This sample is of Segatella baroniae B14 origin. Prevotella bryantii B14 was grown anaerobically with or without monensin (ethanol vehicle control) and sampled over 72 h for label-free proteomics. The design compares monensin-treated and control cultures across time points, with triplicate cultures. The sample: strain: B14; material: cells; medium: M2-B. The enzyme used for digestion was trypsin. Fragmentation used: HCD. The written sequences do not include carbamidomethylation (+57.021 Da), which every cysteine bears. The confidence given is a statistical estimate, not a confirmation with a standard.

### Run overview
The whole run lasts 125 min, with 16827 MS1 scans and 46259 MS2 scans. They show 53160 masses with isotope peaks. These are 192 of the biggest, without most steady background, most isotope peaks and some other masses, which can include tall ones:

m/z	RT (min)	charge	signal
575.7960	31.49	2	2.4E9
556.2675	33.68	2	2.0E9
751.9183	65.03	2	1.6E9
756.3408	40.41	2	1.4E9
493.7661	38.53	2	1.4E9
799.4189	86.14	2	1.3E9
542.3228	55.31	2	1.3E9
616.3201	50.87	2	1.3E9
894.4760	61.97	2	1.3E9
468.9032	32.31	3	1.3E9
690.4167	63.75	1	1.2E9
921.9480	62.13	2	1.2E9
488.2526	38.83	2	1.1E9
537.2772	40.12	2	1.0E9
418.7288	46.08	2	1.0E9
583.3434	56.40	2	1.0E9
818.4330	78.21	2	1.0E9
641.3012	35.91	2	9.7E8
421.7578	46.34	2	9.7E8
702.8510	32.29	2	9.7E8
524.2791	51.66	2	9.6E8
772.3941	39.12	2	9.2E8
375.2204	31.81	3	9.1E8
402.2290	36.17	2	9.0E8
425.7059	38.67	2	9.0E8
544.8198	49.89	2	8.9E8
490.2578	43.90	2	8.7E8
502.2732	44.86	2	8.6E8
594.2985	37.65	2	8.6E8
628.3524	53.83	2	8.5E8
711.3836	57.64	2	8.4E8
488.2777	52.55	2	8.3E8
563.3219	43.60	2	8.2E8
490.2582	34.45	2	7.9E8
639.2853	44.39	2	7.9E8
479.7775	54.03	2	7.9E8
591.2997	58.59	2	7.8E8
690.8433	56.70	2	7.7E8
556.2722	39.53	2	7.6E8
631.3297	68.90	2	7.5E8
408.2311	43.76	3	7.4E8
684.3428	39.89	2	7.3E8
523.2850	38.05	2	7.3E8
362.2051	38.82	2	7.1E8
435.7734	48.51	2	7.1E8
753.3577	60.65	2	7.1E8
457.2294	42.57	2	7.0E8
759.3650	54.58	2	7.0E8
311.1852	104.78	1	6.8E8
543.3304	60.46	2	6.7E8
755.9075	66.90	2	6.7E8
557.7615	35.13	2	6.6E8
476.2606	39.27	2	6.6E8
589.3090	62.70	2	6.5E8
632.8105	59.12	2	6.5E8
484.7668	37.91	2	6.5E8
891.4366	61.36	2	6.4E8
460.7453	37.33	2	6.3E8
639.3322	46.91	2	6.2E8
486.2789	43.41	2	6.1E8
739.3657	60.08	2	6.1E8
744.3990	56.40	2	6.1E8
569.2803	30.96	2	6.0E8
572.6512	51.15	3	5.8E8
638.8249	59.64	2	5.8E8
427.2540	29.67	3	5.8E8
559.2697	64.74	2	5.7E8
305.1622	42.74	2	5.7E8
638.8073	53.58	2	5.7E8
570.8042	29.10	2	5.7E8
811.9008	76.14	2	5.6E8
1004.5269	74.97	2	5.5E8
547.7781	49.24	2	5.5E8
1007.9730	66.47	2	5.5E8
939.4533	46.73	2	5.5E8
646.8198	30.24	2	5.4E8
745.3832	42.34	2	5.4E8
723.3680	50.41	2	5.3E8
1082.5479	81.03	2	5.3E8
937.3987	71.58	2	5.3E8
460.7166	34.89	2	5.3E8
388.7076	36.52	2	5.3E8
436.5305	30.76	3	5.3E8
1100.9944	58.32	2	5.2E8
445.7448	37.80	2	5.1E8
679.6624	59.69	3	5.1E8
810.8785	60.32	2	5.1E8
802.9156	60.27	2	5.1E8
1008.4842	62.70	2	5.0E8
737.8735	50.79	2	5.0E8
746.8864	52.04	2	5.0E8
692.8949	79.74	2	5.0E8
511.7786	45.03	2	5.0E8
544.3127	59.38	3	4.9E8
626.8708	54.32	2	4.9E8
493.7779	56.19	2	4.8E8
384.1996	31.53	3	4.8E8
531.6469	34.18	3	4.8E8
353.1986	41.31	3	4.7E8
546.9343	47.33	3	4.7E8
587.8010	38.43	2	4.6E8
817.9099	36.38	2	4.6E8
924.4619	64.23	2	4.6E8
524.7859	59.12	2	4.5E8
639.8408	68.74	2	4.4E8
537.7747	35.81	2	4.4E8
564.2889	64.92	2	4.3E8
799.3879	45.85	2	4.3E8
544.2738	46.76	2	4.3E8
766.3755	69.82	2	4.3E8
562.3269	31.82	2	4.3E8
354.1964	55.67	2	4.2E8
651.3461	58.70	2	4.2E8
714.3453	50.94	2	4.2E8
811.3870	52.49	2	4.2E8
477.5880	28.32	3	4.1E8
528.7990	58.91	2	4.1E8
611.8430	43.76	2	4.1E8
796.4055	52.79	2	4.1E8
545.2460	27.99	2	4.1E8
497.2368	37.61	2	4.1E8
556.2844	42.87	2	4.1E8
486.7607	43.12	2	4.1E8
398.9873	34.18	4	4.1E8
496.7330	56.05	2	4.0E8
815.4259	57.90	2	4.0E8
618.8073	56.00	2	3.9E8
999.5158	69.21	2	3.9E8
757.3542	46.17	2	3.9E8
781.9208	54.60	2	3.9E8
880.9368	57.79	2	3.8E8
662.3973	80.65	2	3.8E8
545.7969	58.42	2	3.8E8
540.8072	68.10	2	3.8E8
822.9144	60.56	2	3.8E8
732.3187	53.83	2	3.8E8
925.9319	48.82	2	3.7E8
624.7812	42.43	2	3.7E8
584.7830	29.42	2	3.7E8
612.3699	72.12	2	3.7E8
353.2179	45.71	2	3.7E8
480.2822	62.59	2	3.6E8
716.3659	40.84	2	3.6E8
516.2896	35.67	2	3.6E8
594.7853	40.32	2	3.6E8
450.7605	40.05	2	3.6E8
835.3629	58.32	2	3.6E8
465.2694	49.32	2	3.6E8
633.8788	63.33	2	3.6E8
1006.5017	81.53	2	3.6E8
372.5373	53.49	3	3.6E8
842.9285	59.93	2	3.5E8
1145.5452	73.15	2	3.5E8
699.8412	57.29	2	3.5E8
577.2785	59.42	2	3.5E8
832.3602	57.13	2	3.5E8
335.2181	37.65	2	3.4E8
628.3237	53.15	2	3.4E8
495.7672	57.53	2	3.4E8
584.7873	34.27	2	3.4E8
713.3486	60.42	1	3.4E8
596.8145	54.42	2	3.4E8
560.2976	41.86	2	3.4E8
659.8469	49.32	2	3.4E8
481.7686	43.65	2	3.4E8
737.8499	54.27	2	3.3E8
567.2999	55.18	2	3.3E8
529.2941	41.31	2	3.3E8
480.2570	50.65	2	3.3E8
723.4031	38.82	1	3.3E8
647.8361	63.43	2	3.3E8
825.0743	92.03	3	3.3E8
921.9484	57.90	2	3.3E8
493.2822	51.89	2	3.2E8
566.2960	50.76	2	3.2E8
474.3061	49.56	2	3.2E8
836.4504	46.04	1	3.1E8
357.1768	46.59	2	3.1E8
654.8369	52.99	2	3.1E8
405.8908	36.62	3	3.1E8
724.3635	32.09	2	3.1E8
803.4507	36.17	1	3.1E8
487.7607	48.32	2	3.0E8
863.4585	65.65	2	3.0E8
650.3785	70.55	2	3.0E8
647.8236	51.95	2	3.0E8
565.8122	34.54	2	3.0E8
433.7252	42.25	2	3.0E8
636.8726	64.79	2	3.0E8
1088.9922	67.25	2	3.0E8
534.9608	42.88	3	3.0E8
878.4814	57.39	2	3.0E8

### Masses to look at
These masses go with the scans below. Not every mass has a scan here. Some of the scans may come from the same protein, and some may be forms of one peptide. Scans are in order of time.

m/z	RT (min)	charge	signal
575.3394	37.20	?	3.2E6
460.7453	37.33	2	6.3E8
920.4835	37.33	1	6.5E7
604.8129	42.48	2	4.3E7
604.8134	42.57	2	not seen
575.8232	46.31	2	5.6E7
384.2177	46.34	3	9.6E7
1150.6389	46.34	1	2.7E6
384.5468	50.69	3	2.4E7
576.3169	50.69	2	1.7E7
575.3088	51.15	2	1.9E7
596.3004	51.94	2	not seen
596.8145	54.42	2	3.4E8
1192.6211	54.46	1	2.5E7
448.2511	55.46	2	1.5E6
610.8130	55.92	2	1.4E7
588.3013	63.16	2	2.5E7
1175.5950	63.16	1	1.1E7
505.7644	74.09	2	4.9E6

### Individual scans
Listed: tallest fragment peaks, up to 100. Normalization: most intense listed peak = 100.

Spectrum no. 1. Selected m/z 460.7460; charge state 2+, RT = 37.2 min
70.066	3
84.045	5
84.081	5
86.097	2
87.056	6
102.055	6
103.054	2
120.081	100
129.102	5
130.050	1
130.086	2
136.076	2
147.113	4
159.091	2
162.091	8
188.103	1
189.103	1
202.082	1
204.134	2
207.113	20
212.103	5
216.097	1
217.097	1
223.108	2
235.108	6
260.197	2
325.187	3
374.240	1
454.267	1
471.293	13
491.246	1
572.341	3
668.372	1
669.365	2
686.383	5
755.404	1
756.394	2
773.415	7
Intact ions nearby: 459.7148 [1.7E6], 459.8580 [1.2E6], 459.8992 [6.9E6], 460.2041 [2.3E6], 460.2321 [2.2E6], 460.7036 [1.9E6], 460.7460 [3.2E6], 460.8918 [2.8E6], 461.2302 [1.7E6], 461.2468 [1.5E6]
Assigned peaks: 147.113 [y1], 260.197 [y2], 374.240 [y3], 471.293 [y4], 572.341 [y5], 686.383 [y6], 773.415 [y7], 235.108 [b2], 129.102 [y1-H2O], 130.086 [y1-NH3], 454.267 [y4-NH3], 668.372 [y6-H2O], 755.404 [y7-H2O], 756.394 [y7-NH3], 217.097 [b2-H2O], 207.113 [a2], 188.103 [int. NT-CO], 202.082 [int. SN], 212.103 [int. PN], 216.097 [int. NT], 325.187 [int. PNL], 70.066 [immonium P], 84.081 [immonium K-NH3], 86.097 [immonium L/I], 87.056 [immonium N], 120.081 [immonium F]
Proposed peptides:
1. FSNTPNLK (0.99)
From: Exo-1,4-beta glucosidase (PBR_0352, D8DY03, Segatella baroniae)

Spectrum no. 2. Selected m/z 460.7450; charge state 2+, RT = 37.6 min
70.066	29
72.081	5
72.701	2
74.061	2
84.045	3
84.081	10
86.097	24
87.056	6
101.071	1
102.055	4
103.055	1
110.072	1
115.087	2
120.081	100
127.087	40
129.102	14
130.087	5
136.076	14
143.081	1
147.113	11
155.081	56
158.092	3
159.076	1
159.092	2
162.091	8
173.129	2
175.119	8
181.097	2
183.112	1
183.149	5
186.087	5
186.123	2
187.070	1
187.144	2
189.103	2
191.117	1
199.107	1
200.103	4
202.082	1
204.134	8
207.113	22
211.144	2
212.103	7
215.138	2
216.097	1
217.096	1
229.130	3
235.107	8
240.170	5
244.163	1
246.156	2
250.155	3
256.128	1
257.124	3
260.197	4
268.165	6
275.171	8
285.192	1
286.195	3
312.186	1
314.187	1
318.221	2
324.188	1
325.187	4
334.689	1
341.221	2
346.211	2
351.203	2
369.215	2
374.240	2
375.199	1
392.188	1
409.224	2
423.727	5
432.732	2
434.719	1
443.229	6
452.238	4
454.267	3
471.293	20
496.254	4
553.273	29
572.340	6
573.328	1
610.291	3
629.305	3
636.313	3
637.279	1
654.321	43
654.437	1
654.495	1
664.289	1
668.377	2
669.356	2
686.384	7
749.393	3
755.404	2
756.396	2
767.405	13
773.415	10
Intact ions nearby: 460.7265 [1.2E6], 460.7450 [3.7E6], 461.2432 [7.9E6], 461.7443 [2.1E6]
The same precursor as scan 1 and at about the same time. Recurring here: scan 1's b2, y1, y2, y3, y4, y5, y6 and y7.
Assigned peaks: 147.113 [y1], 260.197 [y2], 374.240 [y3], 471.293 [y4], 572.340 [y5], 686.384 [y6], 773.415 [y7], 235.107 [b2], 129.102 [y1-H2O], 130.087 [y1-NH3], 454.267 [y4-NH3], 668.377 [y6-H2O], 669.356 [y6-NH3], 334.689 [y6-H2O++], 755.404 [y7-H2O], 756.396 [y7-NH3], 217.096 [b2-H2O], 207.113 [a2], 325.187 [int. PNL], 70.066 [immonium P], 74.061 [immonium T], 84.081 [immonium K-NH3], 86.097 [immonium L/I], 87.056 [immonium N], 120.081 [immonium F]
Proposed peptides:
1. FSNTPNLK (0.99)
From: Exo-1,4-beta glucosidase (PBR_0352, D8DY03, Segatella baroniae)

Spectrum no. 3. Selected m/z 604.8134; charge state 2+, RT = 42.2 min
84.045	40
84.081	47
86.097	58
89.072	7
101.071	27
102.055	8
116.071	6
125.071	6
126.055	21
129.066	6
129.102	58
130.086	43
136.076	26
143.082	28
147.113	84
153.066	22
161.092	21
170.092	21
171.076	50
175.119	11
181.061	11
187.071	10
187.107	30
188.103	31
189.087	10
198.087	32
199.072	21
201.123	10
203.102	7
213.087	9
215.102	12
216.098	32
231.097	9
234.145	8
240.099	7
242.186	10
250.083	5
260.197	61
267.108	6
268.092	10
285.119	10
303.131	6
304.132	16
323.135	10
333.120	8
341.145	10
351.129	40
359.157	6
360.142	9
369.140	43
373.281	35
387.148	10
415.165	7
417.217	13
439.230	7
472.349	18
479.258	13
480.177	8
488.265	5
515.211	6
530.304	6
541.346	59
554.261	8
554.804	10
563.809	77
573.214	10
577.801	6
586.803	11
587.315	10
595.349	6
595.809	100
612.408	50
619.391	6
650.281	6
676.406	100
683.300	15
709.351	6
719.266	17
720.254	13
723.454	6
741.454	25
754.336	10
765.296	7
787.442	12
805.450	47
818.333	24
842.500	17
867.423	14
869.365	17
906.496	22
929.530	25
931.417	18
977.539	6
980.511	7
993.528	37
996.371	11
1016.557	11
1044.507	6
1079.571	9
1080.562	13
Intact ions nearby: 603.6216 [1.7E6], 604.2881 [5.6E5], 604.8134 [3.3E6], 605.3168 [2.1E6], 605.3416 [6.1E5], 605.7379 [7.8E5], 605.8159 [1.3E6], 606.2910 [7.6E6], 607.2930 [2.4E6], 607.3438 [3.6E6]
Assigned peaks: 147.113 [y1], 260.197 [y2], 373.281 [y3], 472.349 [y4], 676.406 [y6], 805.450 [y7], 906.496 [y8], 993.528 [y9], 1080.562 [y10], 216.098 [b2], 303.131 [b3], 129.102 [y1-H2O], 130.086 [y1-NH3], 242.186 [y2-H2O], 612.408 [y6-CH4SO], 741.454 [y7-CH4SO], 787.442 [y7-H2O], 842.500 [y8-CH4SO], 929.530 [y9-CH4SO], 488.265 [y9-H2O++], 1016.557 [y10-CH4SO], 198.087 [b2-H2O], 199.072 [b2-NH3], 285.119 [b3-H2O], 387.148 [b4-NH3], 515.211 [b5-H2O], 573.214 [b6-NH3], 719.266 [b7-H2O], 720.254 [b7-NH3], 818.333 [b8-H2O], 931.417 [b9-H2O], 1044.507 [b10-H2O], 101.071 [a1], 188.103 [a2], 595.809 [parent-H2O++], 161.092 [int. ST-CO], 171.076 [int. ST-H2O], 187.071 [int. EG], 189.087 [int. ST], 203.102 [int. TE-CO], 213.087 [int. TE-H2O], 231.097 [int. TE], 304.132 [int. GM[Oxidation]V], 417.217 [int. GM[Oxidation]VL], 84.045 [immonium E-H2O], 84.081 [immonium K-NH3], 86.097 [immonium L/I], 102.055 [immonium E]
Proposed peptides:
1. QSSTEGM[Oxidation]VLLK (0.99)
From: Exo-1,4-beta glucosidase (PBR_0352, D8DY03, Segatella baroniae)

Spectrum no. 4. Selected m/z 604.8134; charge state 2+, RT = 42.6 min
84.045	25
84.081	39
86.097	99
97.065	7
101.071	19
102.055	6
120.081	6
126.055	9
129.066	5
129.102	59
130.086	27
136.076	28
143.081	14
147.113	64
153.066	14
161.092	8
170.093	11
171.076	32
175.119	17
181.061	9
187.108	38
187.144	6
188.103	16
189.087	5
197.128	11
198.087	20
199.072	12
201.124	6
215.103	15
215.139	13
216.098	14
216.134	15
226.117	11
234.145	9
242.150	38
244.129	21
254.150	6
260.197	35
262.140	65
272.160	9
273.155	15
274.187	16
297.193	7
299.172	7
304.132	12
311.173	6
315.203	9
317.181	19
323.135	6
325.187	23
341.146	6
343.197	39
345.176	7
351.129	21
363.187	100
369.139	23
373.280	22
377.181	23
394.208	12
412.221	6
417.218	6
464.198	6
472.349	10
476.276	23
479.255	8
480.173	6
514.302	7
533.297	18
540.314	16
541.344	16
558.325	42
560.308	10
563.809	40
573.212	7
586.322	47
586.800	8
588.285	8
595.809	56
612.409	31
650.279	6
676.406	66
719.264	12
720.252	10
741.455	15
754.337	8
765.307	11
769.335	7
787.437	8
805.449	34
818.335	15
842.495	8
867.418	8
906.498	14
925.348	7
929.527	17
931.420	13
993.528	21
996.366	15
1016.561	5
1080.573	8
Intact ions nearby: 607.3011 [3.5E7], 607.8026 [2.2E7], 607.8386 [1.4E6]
Same precursor as scan 3 and at about the same time. Shared peaks include that scan's y1, y2, y3, y4, y6, y7, y8 and y9.
Assigned peaks: 147.113 [y1], 260.197 [y2], 373.280 [y3], 472.349 [y4], 676.406 [y6], 805.449 [y7], 906.498 [y8], 993.528 [y9], 216.098 [b2], 129.102 [y1-H2O], 130.086 [y1-NH3], 612.409 [y6-CH4SO], 741.455 [y7-CH4SO], 787.437 [y7-H2O], 842.495 [y8-CH4SO], 929.527 [y9-CH4SO], 1016.561 [y10-CH4SO], 198.087 [b2-H2O], 199.072 [b2-NH3], 573.212 [b6-NH3], 719.264 [b7-H2O], 720.252 [b7-NH3], 818.335 [b8-H2O], 931.420 [b9-H2O], 101.071 [a1], 188.103 [a2], 595.809 [parent-H2O++], 304.132 [int. GM[Oxidation]V], 417.218 [int. GM[Oxidation]VL], 84.045 [immonium E-H2O], 84.081 [immonium K-NH3], 86.097 [immonium L/I], 102.055 [immonium E]
Proposed peptides:
1. QSSTEGM[Oxidation]VLLK (0.99)
From: Exo-1,4-beta glucosidase (PBR_0352, D8DY03, Segatella baroniae)

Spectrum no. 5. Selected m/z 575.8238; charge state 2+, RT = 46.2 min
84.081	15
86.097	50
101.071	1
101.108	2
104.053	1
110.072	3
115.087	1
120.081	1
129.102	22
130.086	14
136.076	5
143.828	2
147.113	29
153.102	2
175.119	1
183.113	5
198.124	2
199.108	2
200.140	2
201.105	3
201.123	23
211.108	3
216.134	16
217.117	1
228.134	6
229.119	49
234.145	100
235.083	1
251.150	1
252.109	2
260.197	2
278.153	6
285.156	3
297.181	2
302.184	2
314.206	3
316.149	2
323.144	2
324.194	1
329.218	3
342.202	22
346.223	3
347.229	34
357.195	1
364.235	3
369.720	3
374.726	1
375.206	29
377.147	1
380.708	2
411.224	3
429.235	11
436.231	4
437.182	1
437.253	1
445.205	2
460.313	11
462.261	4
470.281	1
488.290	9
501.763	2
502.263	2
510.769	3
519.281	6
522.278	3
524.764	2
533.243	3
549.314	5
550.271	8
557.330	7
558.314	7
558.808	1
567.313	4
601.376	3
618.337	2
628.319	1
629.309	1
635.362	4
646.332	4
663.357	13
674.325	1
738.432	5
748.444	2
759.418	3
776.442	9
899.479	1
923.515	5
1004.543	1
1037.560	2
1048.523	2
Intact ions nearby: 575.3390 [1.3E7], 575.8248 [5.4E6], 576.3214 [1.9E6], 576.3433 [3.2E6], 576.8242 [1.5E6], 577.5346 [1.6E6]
Assigned peaks: 147.113 [y1], 278.153 [y2], 375.206 [y3], 488.290 [y4], 601.376 [y5], 738.432 [y6], 369.720 [y6++], 923.515 [y8], 462.261 [y8++], 1037.560 [y9], 519.281 [y9++], 228.134 [b2], 285.156 [b3], 550.271 [b5], 663.357 [b6], 776.442 [b7], 437.253 [b8++], 1004.543 [b9], 129.102 [y1-H2O], 130.086 [y1-NH3], 357.195 [y3-H2O], 470.281 [y4-H2O], 510.769 [y9-NH3++], 211.108 [b2-NH3], 533.243 [b5-NH3], 646.332 [b6-NH3], 759.418 [b7-NH3], 200.140 [a2], 522.278 [a5], 635.362 [a6], 748.444 [a7], 567.313 [parent-NH3++], 323.144 [int. GQH], 364.235 [int. HIL], 436.231 [int. GQHI], 84.081 [immonium K-NH3], 86.097 [immonium L/I], 101.071 [immonium Q], 101.108 [immonium K], 104.053 [immonium M], 110.072 [immonium H]
Proposed peptides:
1. LNGQHILPMK (0.99)
From: Exo-1,4-beta glucosidase (PBR_0352, D8DY03, Segatella baroniae)

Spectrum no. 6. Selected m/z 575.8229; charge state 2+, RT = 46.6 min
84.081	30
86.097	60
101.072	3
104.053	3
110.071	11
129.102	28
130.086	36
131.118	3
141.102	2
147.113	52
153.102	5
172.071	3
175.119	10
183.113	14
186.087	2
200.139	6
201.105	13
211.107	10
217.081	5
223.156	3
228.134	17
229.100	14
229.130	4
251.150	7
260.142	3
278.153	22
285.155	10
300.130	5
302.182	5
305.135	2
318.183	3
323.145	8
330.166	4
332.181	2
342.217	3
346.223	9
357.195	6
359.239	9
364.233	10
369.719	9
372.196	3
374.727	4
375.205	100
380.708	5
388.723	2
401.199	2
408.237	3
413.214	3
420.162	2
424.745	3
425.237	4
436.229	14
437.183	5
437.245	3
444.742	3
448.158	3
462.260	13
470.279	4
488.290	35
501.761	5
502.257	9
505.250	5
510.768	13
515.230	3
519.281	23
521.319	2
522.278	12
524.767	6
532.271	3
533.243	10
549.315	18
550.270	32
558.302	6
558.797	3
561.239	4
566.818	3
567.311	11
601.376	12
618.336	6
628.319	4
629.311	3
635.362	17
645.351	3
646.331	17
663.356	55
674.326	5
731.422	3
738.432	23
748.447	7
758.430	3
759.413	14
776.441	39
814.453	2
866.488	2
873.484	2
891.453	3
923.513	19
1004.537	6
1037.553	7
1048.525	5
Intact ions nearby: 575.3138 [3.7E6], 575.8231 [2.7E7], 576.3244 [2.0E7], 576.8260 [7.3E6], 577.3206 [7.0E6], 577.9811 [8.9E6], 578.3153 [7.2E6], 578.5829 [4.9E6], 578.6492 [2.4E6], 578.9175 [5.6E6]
The same precursor as scan 5 and at about the same time. The peaks in common include scan 5's y4, y5, y6, y6++, y8, y8++, y9 and y9++.
Assigned peaks: 147.113 [y1], 278.153 [y2], 375.205 [y3], 488.290 [y4], 601.376 [y5], 738.432 [y6], 369.719 [y6++], 866.488 [y7], 923.513 [y8], 462.260 [y8++], 1037.553 [y9], 519.281 [y9++], 228.134 [b2], 285.155 [b3], 413.214 [b4], 550.270 [b5], 663.356 [b6], 332.181 [b6++], 776.441 [b7], 388.723 [b7++], 1004.537 [b9], 129.102 [y1-H2O], 130.086 [y1-NH3], 260.142 [y2-H2O], 357.195 [y3-H2O], 470.279 [y4-H2O], 425.237 [y7-NH3++], 510.768 [y9-NH3++], 211.107 [b2-NH3], 533.243 [b5-NH3], 645.351 [b6-H2O], 646.331 [b6-NH3], 758.430 [b7-H2O], 759.413 [b7-NH3], 200.139 [a2], 522.278 [a5], 635.362 [a6], 748.447 [a7], 566.818 [parent-H2O++], 567.311 [parent-NH3++], 172.071 [int. NG], 186.087 [int. GQ], 201.105 [int. PM-CO], 223.156 [int. HI-CO], 229.100 [int. PM], 251.150 [int. HI], 300.130 [int. NGQ], 323.145 [int. GQH], 364.233 [int. HIL], 436.229 [int. GQHI], 84.081 [immonium K-NH3], 86.097 [immonium L/I], 101.072 [immonium Q], 104.053 [immonium M], 110.071 [immonium H]
Proposed peptides:
1. LNGQHILPMK (0.99)
From: Exo-1,4-beta glucosidase (PBR_0352, D8DY03, Segatella baroniae)

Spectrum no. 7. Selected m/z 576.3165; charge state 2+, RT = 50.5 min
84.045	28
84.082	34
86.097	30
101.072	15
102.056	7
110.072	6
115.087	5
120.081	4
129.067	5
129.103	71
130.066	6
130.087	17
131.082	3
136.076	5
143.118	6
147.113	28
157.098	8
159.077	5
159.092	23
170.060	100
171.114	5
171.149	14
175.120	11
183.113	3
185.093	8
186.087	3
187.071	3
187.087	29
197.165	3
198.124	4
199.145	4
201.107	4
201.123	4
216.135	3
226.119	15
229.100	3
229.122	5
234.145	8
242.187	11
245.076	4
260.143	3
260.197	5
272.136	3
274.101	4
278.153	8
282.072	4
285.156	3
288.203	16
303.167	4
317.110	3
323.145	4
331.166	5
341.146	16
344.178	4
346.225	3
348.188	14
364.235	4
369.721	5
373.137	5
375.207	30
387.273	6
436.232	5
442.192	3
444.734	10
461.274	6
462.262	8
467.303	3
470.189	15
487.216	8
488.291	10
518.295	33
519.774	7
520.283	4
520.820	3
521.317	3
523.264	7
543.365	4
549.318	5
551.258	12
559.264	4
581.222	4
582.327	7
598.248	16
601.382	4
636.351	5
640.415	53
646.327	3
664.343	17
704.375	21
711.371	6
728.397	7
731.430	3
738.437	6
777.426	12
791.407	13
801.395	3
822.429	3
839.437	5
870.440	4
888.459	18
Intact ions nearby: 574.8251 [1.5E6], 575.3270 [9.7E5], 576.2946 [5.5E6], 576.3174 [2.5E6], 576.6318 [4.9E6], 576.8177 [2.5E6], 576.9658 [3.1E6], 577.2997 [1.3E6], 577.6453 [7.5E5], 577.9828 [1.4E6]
Relative to scan 5, the neutral mass is about 0.99 Da heavier. The peaks in common include that scan's y1, y2, y3, y4, y5, y6, y6++ and y8++. Shifted by that mass, divided by the ion's charge: that scan's b2 to 229.122, b5 to 551.258, b6 to 664.343, b7 to 777.426, y9++ to 519.774.
Assigned peaks: 147.113 [y1], 278.153 [y2], 375.207 [y3], 488.291 [y4], 601.382 [y5], 738.437 [y6], 369.721 [y6++], 462.262 [y8++], 519.774 [y9++], 229.122 [b2], 551.258 [b5], 664.343 [b6], 777.426 [b7], 129.103 [y1-H2O], 130.087 [y1-NH3], 260.143 [y2-H2O], 646.327 [b6-H2O], 201.123 [a2], 523.264 [a5], 636.351 [a6], 323.145 [int. GQH], 364.235 [int. HIL], 436.232 [int. GQHI], 84.045 [immonium Q-NH3], 84.082 [immonium K-NH3], 86.097 [immonium L/I], 101.072 [immonium Q], 110.072 [immonium H]
Proposed peptides:
1. LN[Deamidated]GQHILPMK (0.99)
From: Exo-1,4-beta glucosidase (PBR_0352, D8DY03, Segatella baroniae)

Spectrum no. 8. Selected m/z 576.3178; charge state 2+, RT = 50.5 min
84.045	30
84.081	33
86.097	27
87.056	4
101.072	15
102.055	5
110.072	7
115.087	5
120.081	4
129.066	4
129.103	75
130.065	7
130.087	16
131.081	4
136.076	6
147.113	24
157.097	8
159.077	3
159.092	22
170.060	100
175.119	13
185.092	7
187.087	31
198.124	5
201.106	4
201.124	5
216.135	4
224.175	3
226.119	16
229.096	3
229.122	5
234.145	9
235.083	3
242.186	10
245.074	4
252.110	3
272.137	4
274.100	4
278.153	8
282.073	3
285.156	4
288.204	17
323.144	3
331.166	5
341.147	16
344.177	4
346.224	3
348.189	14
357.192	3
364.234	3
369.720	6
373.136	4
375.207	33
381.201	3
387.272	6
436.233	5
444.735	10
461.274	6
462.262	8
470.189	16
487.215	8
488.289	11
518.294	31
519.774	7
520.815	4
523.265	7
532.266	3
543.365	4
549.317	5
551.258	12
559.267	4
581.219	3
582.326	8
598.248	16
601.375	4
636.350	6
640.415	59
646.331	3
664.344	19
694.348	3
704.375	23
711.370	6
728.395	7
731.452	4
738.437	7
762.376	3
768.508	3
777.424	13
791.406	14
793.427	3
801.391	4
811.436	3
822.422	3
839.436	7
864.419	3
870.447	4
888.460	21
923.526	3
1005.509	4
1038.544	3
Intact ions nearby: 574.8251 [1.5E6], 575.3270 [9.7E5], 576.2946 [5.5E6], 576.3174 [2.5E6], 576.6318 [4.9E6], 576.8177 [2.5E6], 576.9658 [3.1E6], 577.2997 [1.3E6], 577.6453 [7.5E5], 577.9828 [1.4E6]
Same precursor as scan 7 and at about the same time. Recurring here: scan 7's y2, y3, y4, y5, y6, y6++, y8++ and y9++.
Assigned peaks: 147.113 [y1], 278.153 [y2], 375.207 [y3], 488.289 [y4], 601.375 [y5], 738.437 [y6], 369.720 [y6++], 923.526 [y8], 462.262 [y8++], 1038.544 [y9], 519.774 [y9++], 229.122 [b2], 551.258 [b5], 664.344 [b6], 777.424 [b7], 1005.509 [b9], 129.103 [y1-H2O], 130.087 [y1-NH3], 646.331 [b6-H2O], 201.124 [a2], 523.265 [a5], 636.350 [a6], 323.144 [int. GQH], 364.234 [int. HIL], 436.233 [int. GQHI], 84.045 [immonium Q-NH3], 84.081 [immonium K-NH3], 86.097 [immonium L/I], 101.072 [immonium Q], 110.072 [immonium H]
Proposed peptides:
1. LN[Deamidated]GQHILPMK (0.99)
From: Exo-1,4-beta glucosidase (PBR_0352, D8DY03, Segatella baroniae)

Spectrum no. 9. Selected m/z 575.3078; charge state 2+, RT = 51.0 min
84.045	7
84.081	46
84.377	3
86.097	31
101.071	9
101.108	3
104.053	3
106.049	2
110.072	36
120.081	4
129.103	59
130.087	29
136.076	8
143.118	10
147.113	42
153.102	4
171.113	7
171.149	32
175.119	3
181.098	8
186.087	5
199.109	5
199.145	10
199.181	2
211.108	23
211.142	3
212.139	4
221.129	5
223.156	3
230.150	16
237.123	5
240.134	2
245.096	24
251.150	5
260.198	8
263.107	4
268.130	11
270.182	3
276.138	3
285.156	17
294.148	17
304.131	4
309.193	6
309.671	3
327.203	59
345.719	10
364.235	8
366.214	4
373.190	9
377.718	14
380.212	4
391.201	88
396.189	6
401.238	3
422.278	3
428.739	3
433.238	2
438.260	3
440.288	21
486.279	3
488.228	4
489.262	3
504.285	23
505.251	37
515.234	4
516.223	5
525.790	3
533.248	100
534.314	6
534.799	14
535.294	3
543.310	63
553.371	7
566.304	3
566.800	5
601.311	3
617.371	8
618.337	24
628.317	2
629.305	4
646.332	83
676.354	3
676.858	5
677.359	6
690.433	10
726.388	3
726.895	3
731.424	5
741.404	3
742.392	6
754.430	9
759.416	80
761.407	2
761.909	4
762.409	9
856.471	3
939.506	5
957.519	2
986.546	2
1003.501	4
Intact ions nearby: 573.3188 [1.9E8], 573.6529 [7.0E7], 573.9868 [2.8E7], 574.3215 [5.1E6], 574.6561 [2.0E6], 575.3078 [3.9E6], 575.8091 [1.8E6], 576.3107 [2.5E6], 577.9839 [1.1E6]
Assigned peaks: 147.113 [y1], 294.148 [y2], 391.201 [y3], 504.285 [y4], 617.371 [y5], 754.430 [y6], 377.718 [y6++], 939.506 [y8], 211.108 [b2], 268.130 [b3], 396.189 [b4], 533.248 [b5], 646.332 [b6], 759.416 [b7], 380.212 [b7++], 856.471 [b8], 428.739 [b8++], 1003.501 [b9], 129.103 [y1-H2O], 130.087 [y1-NH3], 230.150 [y2-CH4SO], 276.138 [y2-H2O], 327.203 [y3-CH4SO], 373.190 [y3-H2O], 440.288 [y4-CH4SO], 486.279 [y4-H2O], 553.371 [y5-CH4SO], 690.433 [y6-CH4SO], 345.719 [y6-CH4SO++], 433.238 [y7-NH3++], 515.234 [b5-H2O], 516.223 [b5-NH3], 628.317 [b6-H2O], 629.305 [b6-NH3], 741.404 [b7-H2O], 742.392 [b7-NH3], 240.134 [a3], 505.251 [a5], 618.337 [a6], 731.424 [a7], 543.310 [parent-CH4SO++], 566.304 [parent-H2O++], 566.800 [parent-NH3++], 186.087 [int. GQ], 223.156 [int. HI-CO], 245.096 [int. PM[Oxidation]], 251.150 [int. HI], 364.235 [int. HIL], 84.045 [immonium Q-NH3], 84.081 [immonium K-NH3], 86.097 [immonium L/I], 101.071 [immonium Q], 101.108 [immonium K], 104.053 [immonium M], 110.072 [immonium H]
Proposed peptides:
1. LN[Ammonia-loss]GQHILPM[Oxidation]K (0.65)
2. LNGQ[Ammonia-loss]HILPM[Oxidation]K (0.05)
The doubt is over which residue is modified.
From: Exo-1,4-beta glucosidase (PBR_0352, D8DY03, Segatella baroniae), if the peptide is right

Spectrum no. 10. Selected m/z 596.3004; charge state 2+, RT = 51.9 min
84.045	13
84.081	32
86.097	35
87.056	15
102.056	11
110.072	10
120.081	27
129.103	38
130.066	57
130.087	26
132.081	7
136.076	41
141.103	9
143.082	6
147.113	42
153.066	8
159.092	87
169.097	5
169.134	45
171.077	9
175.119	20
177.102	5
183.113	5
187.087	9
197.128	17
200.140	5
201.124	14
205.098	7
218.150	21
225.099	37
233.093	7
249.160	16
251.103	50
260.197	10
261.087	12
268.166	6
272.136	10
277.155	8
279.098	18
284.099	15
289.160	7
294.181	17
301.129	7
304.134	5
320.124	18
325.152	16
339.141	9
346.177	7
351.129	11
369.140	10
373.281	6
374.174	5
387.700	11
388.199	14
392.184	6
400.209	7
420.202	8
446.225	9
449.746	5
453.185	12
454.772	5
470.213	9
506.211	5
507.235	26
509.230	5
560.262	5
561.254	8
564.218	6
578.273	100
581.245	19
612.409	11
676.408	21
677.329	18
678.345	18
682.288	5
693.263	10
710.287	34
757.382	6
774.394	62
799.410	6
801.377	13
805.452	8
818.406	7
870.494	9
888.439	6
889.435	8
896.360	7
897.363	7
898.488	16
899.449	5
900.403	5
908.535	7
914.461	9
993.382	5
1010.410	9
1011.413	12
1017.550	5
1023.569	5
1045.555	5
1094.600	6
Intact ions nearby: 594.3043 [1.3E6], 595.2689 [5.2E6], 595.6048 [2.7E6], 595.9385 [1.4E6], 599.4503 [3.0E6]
Compared with scan 3, this peptide measures about 17.03 Da lighter. Shared peaks include scan 3's y1, y2, y3, y6 and y7.
Assigned peaks: 147.113 [y1], 260.197 [y2], 373.281 [y3], 676.408 [y6], 805.452 [y7], 129.103 [y1-H2O], 130.087 [y1-NH3], 612.409 [y6-CH4SO], 369.140 [b4-H2O], 84.045 [a1], 171.077 [a2], 84.081 [immonium K-NH3], 86.097 [immonium L/I], 102.056 [immonium E]
Proposed peptides:
1. [Gln->pyro-Glu]-QSSTEGM[Oxidation]VLLK (0.90)
From: Exo-1,4-beta glucosidase (PBR_0352, D8DY03, Segatella baroniae)
Further peaks fit a co-eluting peptide: SHNNQEWNPVASMNR [z=3] - 175.119 [y1], 225.099 [b2], 289.160 [y2], 339.141 [b3], 420.202 [y3], 453.185 [b4], 507.235 [y4], 578.273 [y5], 581.245 [b5], 710.287 [b6], 774.394 [y7], 888.439 [y8], 1010.410 [b8]

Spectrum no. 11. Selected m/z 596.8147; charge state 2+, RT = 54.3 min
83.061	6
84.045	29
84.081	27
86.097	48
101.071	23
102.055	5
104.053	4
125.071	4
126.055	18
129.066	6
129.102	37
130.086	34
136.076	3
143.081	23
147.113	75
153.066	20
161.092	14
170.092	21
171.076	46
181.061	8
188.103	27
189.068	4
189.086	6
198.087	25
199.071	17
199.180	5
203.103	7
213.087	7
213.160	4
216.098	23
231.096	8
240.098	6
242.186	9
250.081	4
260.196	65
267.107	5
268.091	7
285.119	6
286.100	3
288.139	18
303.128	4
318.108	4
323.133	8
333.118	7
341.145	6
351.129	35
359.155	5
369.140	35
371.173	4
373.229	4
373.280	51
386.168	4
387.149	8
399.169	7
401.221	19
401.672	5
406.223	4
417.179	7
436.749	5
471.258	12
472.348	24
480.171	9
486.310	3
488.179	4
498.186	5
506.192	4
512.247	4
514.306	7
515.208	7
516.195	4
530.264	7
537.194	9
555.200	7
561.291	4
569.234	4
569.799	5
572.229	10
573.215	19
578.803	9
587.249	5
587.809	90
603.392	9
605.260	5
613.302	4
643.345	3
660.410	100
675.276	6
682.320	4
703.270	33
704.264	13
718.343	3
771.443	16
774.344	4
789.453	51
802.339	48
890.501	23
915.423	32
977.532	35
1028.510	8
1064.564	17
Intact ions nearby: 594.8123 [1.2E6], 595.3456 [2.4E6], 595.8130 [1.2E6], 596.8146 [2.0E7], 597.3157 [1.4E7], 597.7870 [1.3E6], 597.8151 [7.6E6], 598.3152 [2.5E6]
Compared with scan 3, the neutral mass is about 16.00 Da lighter. Recurring here: scan 3's b2, b3, y1, y2, y3 and y4. Moved by the same mass: that scan's y6 to 660.410, y7 to 789.453, y8 to 890.501, y9 to 977.532, y10 to 1064.564.
Assigned peaks: 147.113 [y1], 260.196 [y2], 373.280 [y3], 472.348 [y4], 603.392 [y5], 660.410 [y6], 789.453 [y7], 890.501 [y8], 977.532 [y9], 1064.564 [y10], 216.098 [b2], 303.128 [b3], 129.102 [y1-H2O], 130.086 [y1-NH3], 242.186 [y2-H2O], 771.443 [y7-H2O], 436.749 [y8-H2O++], 198.087 [b2-H2O], 199.071 [b2-NH3], 285.119 [b3-H2O], 286.100 [b3-NH3], 386.168 [b4-H2O], 387.149 [b4-NH3], 515.208 [b5-H2O], 516.195 [b5-NH3], 572.229 [b6-H2O], 573.215 [b6-NH3], 703.270 [b7-H2O], 802.339 [b8-H2O], 915.423 [b9-H2O], 1028.510 [b10-H2O], 101.071 [a1], 188.103 [a2], 587.809 [parent-H2O++], 161.092 [int. ST-CO], 171.076 [int. ST-H2O], 189.068 [int. GM], 189.086 [int. ST], 203.103 [int. TE-CO], 213.087 [int. TE-H2O], 213.160 [int. VL], 231.096 [int. TE], 288.139 [int. GMV], 401.221 [int. GMVL], 417.179 [int. EGMV], 84.045 [immonium E-H2O], 84.081 [immonium K-NH3], 86.097 [immonium L/I], 102.055 [immonium E], 104.053 [immonium M]
Proposed peptides:
1. QSSTEGMVLLK (0.99)
From: Exo-1,4-beta glucosidase (PBR_0352, D8DY03, Segatella baroniae)

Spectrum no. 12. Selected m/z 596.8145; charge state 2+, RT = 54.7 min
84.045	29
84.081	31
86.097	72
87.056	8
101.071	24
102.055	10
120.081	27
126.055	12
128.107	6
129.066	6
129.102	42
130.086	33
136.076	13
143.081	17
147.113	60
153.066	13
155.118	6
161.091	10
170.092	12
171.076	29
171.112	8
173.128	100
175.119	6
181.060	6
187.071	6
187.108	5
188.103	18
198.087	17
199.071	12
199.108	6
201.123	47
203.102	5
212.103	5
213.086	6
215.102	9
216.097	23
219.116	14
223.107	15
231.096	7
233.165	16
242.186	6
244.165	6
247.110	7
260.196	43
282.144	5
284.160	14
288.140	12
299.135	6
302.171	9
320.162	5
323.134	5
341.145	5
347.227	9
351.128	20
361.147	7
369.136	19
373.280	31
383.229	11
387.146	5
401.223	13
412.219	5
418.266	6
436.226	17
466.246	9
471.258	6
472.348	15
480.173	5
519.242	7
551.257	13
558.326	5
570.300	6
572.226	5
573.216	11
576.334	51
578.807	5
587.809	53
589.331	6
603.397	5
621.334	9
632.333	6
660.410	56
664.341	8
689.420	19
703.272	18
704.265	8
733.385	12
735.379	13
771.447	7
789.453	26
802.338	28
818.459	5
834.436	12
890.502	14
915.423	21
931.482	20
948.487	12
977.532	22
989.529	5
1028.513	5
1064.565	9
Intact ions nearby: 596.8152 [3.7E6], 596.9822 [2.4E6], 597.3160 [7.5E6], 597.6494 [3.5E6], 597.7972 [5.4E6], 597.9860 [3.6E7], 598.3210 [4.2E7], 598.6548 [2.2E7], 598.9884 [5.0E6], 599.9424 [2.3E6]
The same precursor as scan 11 and at about the same time. Shared peaks include that scan's y2, y3, y4, y6, y7, y8, y9 and y10.
Assigned peaks: 147.113 [y1], 260.196 [y2], 373.280 [y3], 472.348 [y4], 660.410 [y6], 789.453 [y7], 890.502 [y8], 977.532 [y9], 1064.565 [y10], 216.097 [b2], 129.102 [y1-H2O], 130.086 [y1-NH3], 242.186 [y2-H2O], 771.447 [y7-H2O], 198.087 [b2-H2O], 199.071 [b2-NH3], 572.226 [b6-H2O], 573.216 [b6-NH3], 703.272 [b7-H2O], 802.338 [b8-H2O], 915.423 [b9-H2O], 1028.513 [b10-H2O], 101.071 [a1], 188.103 [a2], 587.809 [parent-H2O++], 187.071 [int. EG], 203.102 [int. TE-CO], 213.086 [int. TE-H2O], 231.096 [int. TE], 288.140 [int. GMV], 401.223 [int. GMVL], 84.045 [immonium E-H2O], 84.081 [immonium K-NH3], 86.097 [immonium L/I], 102.055 [immonium E]
Proposed peptides:
1. QSSTEGMVLLK (0.99)
From: Exo-1,4-beta glucosidase (PBR_0352, D8DY03, Segatella baroniae)

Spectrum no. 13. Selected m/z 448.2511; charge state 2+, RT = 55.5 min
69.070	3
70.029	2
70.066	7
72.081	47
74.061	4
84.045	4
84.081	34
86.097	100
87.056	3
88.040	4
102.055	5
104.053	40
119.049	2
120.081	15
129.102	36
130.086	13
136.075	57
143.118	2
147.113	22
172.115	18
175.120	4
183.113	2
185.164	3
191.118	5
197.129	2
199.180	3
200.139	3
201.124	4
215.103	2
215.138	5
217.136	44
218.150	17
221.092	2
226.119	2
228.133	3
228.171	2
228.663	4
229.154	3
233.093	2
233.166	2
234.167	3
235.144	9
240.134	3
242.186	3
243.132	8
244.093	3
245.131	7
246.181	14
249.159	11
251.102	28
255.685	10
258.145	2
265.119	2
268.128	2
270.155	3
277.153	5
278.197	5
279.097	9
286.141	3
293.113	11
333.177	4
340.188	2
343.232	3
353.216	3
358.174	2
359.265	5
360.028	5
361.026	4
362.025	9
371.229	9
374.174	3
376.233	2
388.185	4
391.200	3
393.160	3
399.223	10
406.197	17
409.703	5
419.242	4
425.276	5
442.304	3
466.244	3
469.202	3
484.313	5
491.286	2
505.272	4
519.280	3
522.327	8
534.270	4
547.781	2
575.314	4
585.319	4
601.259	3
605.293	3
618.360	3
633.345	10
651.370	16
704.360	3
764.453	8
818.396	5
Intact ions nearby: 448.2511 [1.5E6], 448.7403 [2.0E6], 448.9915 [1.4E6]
Assigned peaks: 147.113 [y1], 246.181 [y2], 359.265 [y3], 522.327 [y4], 651.370 [y5], 764.453 [y6], 245.131 [b2], 374.174 [b3], 129.102 [y1-H2O], 130.086 [y1-NH3], 228.171 [y2-H2O], 229.154 [y2-NH3], 217.136 [a2], 215.138 [int. LE-CO], 243.132 [int. LE], 249.159 [int. YI-CO], 265.119 [int. EY-CO], 277.153 [int. YI], 293.113 [int. EY], 388.185 [int. LEY-H2O], 406.197 [int. LEY], 519.280 [int. LEYI], 72.081 [immonium V], 84.045 [immonium E-H2O], 84.081 [immonium K-NH3], 86.097 [immonium L/I], 102.055 [immonium E], 104.053 [immonium M], 136.075 [immonium Y]
Proposed peptides:
1. MLEYIVK (0.90)
From: Exo-1,4-beta glucosidase (PBR_0352, D8DY03, Segatella baroniae)

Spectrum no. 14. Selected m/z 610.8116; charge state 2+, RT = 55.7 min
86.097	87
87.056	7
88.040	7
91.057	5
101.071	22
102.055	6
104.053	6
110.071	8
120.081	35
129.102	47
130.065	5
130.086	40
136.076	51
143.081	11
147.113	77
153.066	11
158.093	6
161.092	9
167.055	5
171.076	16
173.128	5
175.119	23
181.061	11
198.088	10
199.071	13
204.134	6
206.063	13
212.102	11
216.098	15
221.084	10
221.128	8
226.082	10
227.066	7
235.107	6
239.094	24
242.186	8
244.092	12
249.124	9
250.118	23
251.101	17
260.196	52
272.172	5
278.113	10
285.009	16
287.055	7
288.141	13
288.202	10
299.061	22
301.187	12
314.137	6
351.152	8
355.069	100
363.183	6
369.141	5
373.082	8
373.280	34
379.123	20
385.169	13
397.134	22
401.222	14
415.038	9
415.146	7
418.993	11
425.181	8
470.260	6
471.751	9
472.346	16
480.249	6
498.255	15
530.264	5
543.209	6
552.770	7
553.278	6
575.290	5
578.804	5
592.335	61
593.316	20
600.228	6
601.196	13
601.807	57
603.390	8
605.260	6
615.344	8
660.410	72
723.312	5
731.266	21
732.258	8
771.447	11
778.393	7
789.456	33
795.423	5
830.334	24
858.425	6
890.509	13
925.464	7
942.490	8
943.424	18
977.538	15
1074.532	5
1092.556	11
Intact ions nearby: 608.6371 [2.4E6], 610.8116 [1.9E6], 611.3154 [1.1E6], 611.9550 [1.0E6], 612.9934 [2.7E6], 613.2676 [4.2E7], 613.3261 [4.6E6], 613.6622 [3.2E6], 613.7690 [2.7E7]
Relative to scan 11, this peptide measures about 27.99 Da heavier. Recurring here: scan 11's y2, y3, y4, y5, y6, y7, y8 and y9. Moved by the same mass: that scan's b2 to 244.092, y10 to 1092.556.
Assigned peaks: 147.113 [y1], 260.196 [y2], 373.280 [y3], 472.346 [y4], 603.390 [y5], 660.410 [y6], 789.456 [y7], 890.509 [y8], 977.538 [y9], 1092.556 [y10], 244.092 [b2], 129.102 [y1-H2O], 130.086 [y1-NH3], 242.186 [y2-H2O], 771.447 [y7-H2O], 226.082 [b2-H2O], 227.066 [b2-NH3], 415.146 [b4-NH3], 543.209 [b5-H2O], 600.228 [b6-H2O], 731.266 [b7-H2O], 732.258 [b7-NH3], 830.334 [b8-H2O], 943.424 [b9-H2O], 101.071 [a1], 216.098 [a2], 601.807 [parent-H2O++], 401.222 [int. GMVL], 86.097 [immonium L/I], 102.055 [immonium E], 104.053 [immonium M]
Proposed peptides:
1. QS[Formyl]STEGMVLLK (0.80)
2. QSS[Formyl]TEGMVLLK (0.05)
The doubt is over which residue is modified.
From: Exo-1,4-beta glucosidase (PBR_0352, D8DY03, Segatella baroniae)

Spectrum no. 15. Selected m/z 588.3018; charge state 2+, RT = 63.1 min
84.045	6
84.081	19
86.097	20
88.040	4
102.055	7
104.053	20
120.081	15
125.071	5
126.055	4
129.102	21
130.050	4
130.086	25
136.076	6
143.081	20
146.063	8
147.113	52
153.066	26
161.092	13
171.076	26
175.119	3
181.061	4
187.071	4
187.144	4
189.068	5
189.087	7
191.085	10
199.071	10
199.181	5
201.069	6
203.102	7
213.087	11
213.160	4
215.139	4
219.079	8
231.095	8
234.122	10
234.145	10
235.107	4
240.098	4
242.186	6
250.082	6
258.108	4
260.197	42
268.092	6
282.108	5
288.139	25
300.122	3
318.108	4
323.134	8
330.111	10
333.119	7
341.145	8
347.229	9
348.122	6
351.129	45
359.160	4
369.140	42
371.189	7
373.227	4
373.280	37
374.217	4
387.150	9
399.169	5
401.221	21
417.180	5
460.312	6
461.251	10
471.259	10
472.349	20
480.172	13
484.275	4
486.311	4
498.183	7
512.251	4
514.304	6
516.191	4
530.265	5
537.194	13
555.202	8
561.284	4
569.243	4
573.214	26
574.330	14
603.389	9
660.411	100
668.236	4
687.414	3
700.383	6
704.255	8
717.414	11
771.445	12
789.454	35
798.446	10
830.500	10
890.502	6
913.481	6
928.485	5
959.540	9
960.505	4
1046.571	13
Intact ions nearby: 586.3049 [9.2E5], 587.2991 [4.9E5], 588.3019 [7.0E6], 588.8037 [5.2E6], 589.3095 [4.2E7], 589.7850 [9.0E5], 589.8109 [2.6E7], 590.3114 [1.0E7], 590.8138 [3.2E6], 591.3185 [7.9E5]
Compared with scan 10, this peptide measures about 16.00 Da lighter. The peaks in common include scan 10's y1, y2 and y3. Shifted by that mass: scan 10's y6 to 660.411, y7 to 789.454.
Assigned peaks: 147.113 [y1], 260.197 [y2], 373.280 [y3], 472.349 [y4], 603.389 [y5], 660.411 [y6], 789.454 [y7], 890.502 [y8], 199.071 [b2], 387.150 [b4], 516.191 [b5], 573.214 [b6], 704.255 [b7], 129.102 [y1-H2O], 130.086 [y1-NH3], 242.186 [y2-H2O], 771.445 [y7-H2O], 960.505 [y9-NH3], 181.061 [b2-H2O], 268.092 [b3-H2O], 369.140 [b4-H2O], 498.183 [b5-H2O], 555.202 [b6-H2O], 84.045 [a1], 171.076 [a2], 258.108 [a3], 161.092 [int. ST-CO], 187.071 [int. EG], 189.068 [int. GM], 189.087 [int. ST], 203.102 [int. TE-CO], 213.087 [int. TE-H2O], 213.160 [int. VL], 231.095 [int. TE], 288.139 [int. GMV], 401.221 [int. GMVL], 417.180 [int. EGMV], 84.081 [immonium K-NH3], 86.097 [immonium L/I], 102.055 [immonium E], 104.053 [immonium M]
Proposed peptides:
1. [Gln->pyro-Glu]-QSSTEGMVLLK (0.99)
From: Exo-1,4-beta glucosidase (PBR_0352, D8DY03, Segatella baroniae)

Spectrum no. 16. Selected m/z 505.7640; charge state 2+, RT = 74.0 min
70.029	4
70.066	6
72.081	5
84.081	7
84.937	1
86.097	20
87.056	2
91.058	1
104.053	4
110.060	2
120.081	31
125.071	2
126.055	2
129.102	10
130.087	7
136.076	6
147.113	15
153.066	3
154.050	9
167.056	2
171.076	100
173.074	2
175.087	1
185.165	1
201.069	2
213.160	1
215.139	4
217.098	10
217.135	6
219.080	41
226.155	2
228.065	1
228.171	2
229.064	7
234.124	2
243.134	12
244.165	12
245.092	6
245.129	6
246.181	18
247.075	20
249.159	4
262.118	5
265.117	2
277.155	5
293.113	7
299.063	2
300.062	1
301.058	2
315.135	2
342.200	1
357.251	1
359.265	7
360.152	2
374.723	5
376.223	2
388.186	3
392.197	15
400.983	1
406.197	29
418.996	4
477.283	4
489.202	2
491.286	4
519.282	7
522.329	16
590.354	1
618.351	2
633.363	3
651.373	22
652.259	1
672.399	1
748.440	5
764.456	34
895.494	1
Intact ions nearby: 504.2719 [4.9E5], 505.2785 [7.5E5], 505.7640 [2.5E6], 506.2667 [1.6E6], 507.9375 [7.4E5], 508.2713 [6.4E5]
Against scan 13, this peptide measures about 115.03 Da heavier. The peaks in common include that scan's y1, y2, y3, y4, y5 and y6. Moved by the same mass: that scan's b3 to 489.202 (b4 here).
Assigned peaks: 147.113 [y1], 246.181 [y2], 359.265 [y3], 522.329 [y4], 651.373 [y5], 764.456 [y6], 895.494 [y7], 247.075 [b2], 489.202 [b4], 652.259 [b5], 129.102 [y1-H2O], 130.087 [y1-NH3], 228.171 [y2-H2O], 633.363 [y5-H2O], 229.064 [b2-H2O], 219.080 [a2], 376.223 [int. YIV], 388.186 [int. LEY-H2O], 406.197 [int. LEY], 519.282 [int. LEYI], 72.081 [immonium V], 84.081 [immonium K-NH3], 86.097 [immonium L/I], 104.053 [immonium M], 136.076 [immonium Y]
Proposed peptides:
1. N[Deamidated]MLEYIVK (0.99)
From: Exo-1,4-beta glucosidase (PBR_0352, D8DY03, Segatella baroniae)

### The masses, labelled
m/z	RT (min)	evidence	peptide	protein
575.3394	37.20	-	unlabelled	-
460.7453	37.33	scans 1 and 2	FSNTPNLK	Exo-1,4-beta glucosidase (D8DY03)
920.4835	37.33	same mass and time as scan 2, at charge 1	FSNTPNLK	Exo-1,4-beta glucosidase (D8DY03)
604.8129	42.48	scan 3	QSSTEGM[Oxidation]VLLK	Exo-1,4-beta glucosidase (D8DY03)
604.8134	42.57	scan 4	QSSTEGM[Oxidation]VLLK	Exo-1,4-beta glucosidase (D8DY03)
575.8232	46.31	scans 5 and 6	LNGQHILPMK	Exo-1,4-beta glucosidase (D8DY03)
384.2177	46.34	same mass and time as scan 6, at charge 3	LNGQHILPMK	Exo-1,4-beta glucosidase (D8DY03)
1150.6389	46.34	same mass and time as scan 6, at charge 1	LNGQHILPMK	Exo-1,4-beta glucosidase (D8DY03)
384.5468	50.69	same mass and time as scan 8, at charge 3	LN[Deamidated]GQHILPMK	Exo-1,4-beta glucosidase (D8DY03)
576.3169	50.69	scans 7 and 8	LN[Deamidated]GQHILPMK	Exo-1,4-beta glucosidase (D8DY03)
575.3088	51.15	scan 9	LN[Ammonia-loss]GQHILPM[Oxidation]K (uncertain)	Exo-1,4-beta glucosidase (D8DY03), if the peptide is right
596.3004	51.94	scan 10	[Gln->pyro-Glu]-QSSTEGM[Oxidation]VLLK	Exo-1,4-beta glucosidase (D8DY03)
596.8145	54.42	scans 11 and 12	QSSTEGMVLLK	Exo-1,4-beta glucosidase (D8DY03)
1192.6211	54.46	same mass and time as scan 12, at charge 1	QSSTEGMVLLK	Exo-1,4-beta glucosidase (D8DY03)
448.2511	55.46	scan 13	MLEYIVK	Exo-1,4-beta glucosidase (D8DY03)
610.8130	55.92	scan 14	QS[Formyl]STEGMVLLK (site uncertain)	Exo-1,4-beta glucosidase (D8DY03)
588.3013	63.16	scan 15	[Gln->pyro-Glu]-QSSTEGMVLLK	Exo-1,4-beta glucosidase (D8DY03)
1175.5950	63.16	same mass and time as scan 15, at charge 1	[Gln->pyro-Glu]-QSSTEGMVLLK	Exo-1,4-beta glucosidase (D8DY03)
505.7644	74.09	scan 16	N[Deamidated]MLEYIVK	Exo-1,4-beta glucosidase (D8DY03)

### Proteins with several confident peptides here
- Scans 1, 2, 3, 4, 5, 6, 7, 8, 10, 11, 12, 13, 14, 15 and 16: 5 peptides of Exo-1,4-beta glucosidase (PBR_0352, D8DY03, Segatella baroniae). These scans cover residues 326-333, 342-349, 357-367 and 371-380 of its 785 residues. Scan 9 may belong here too.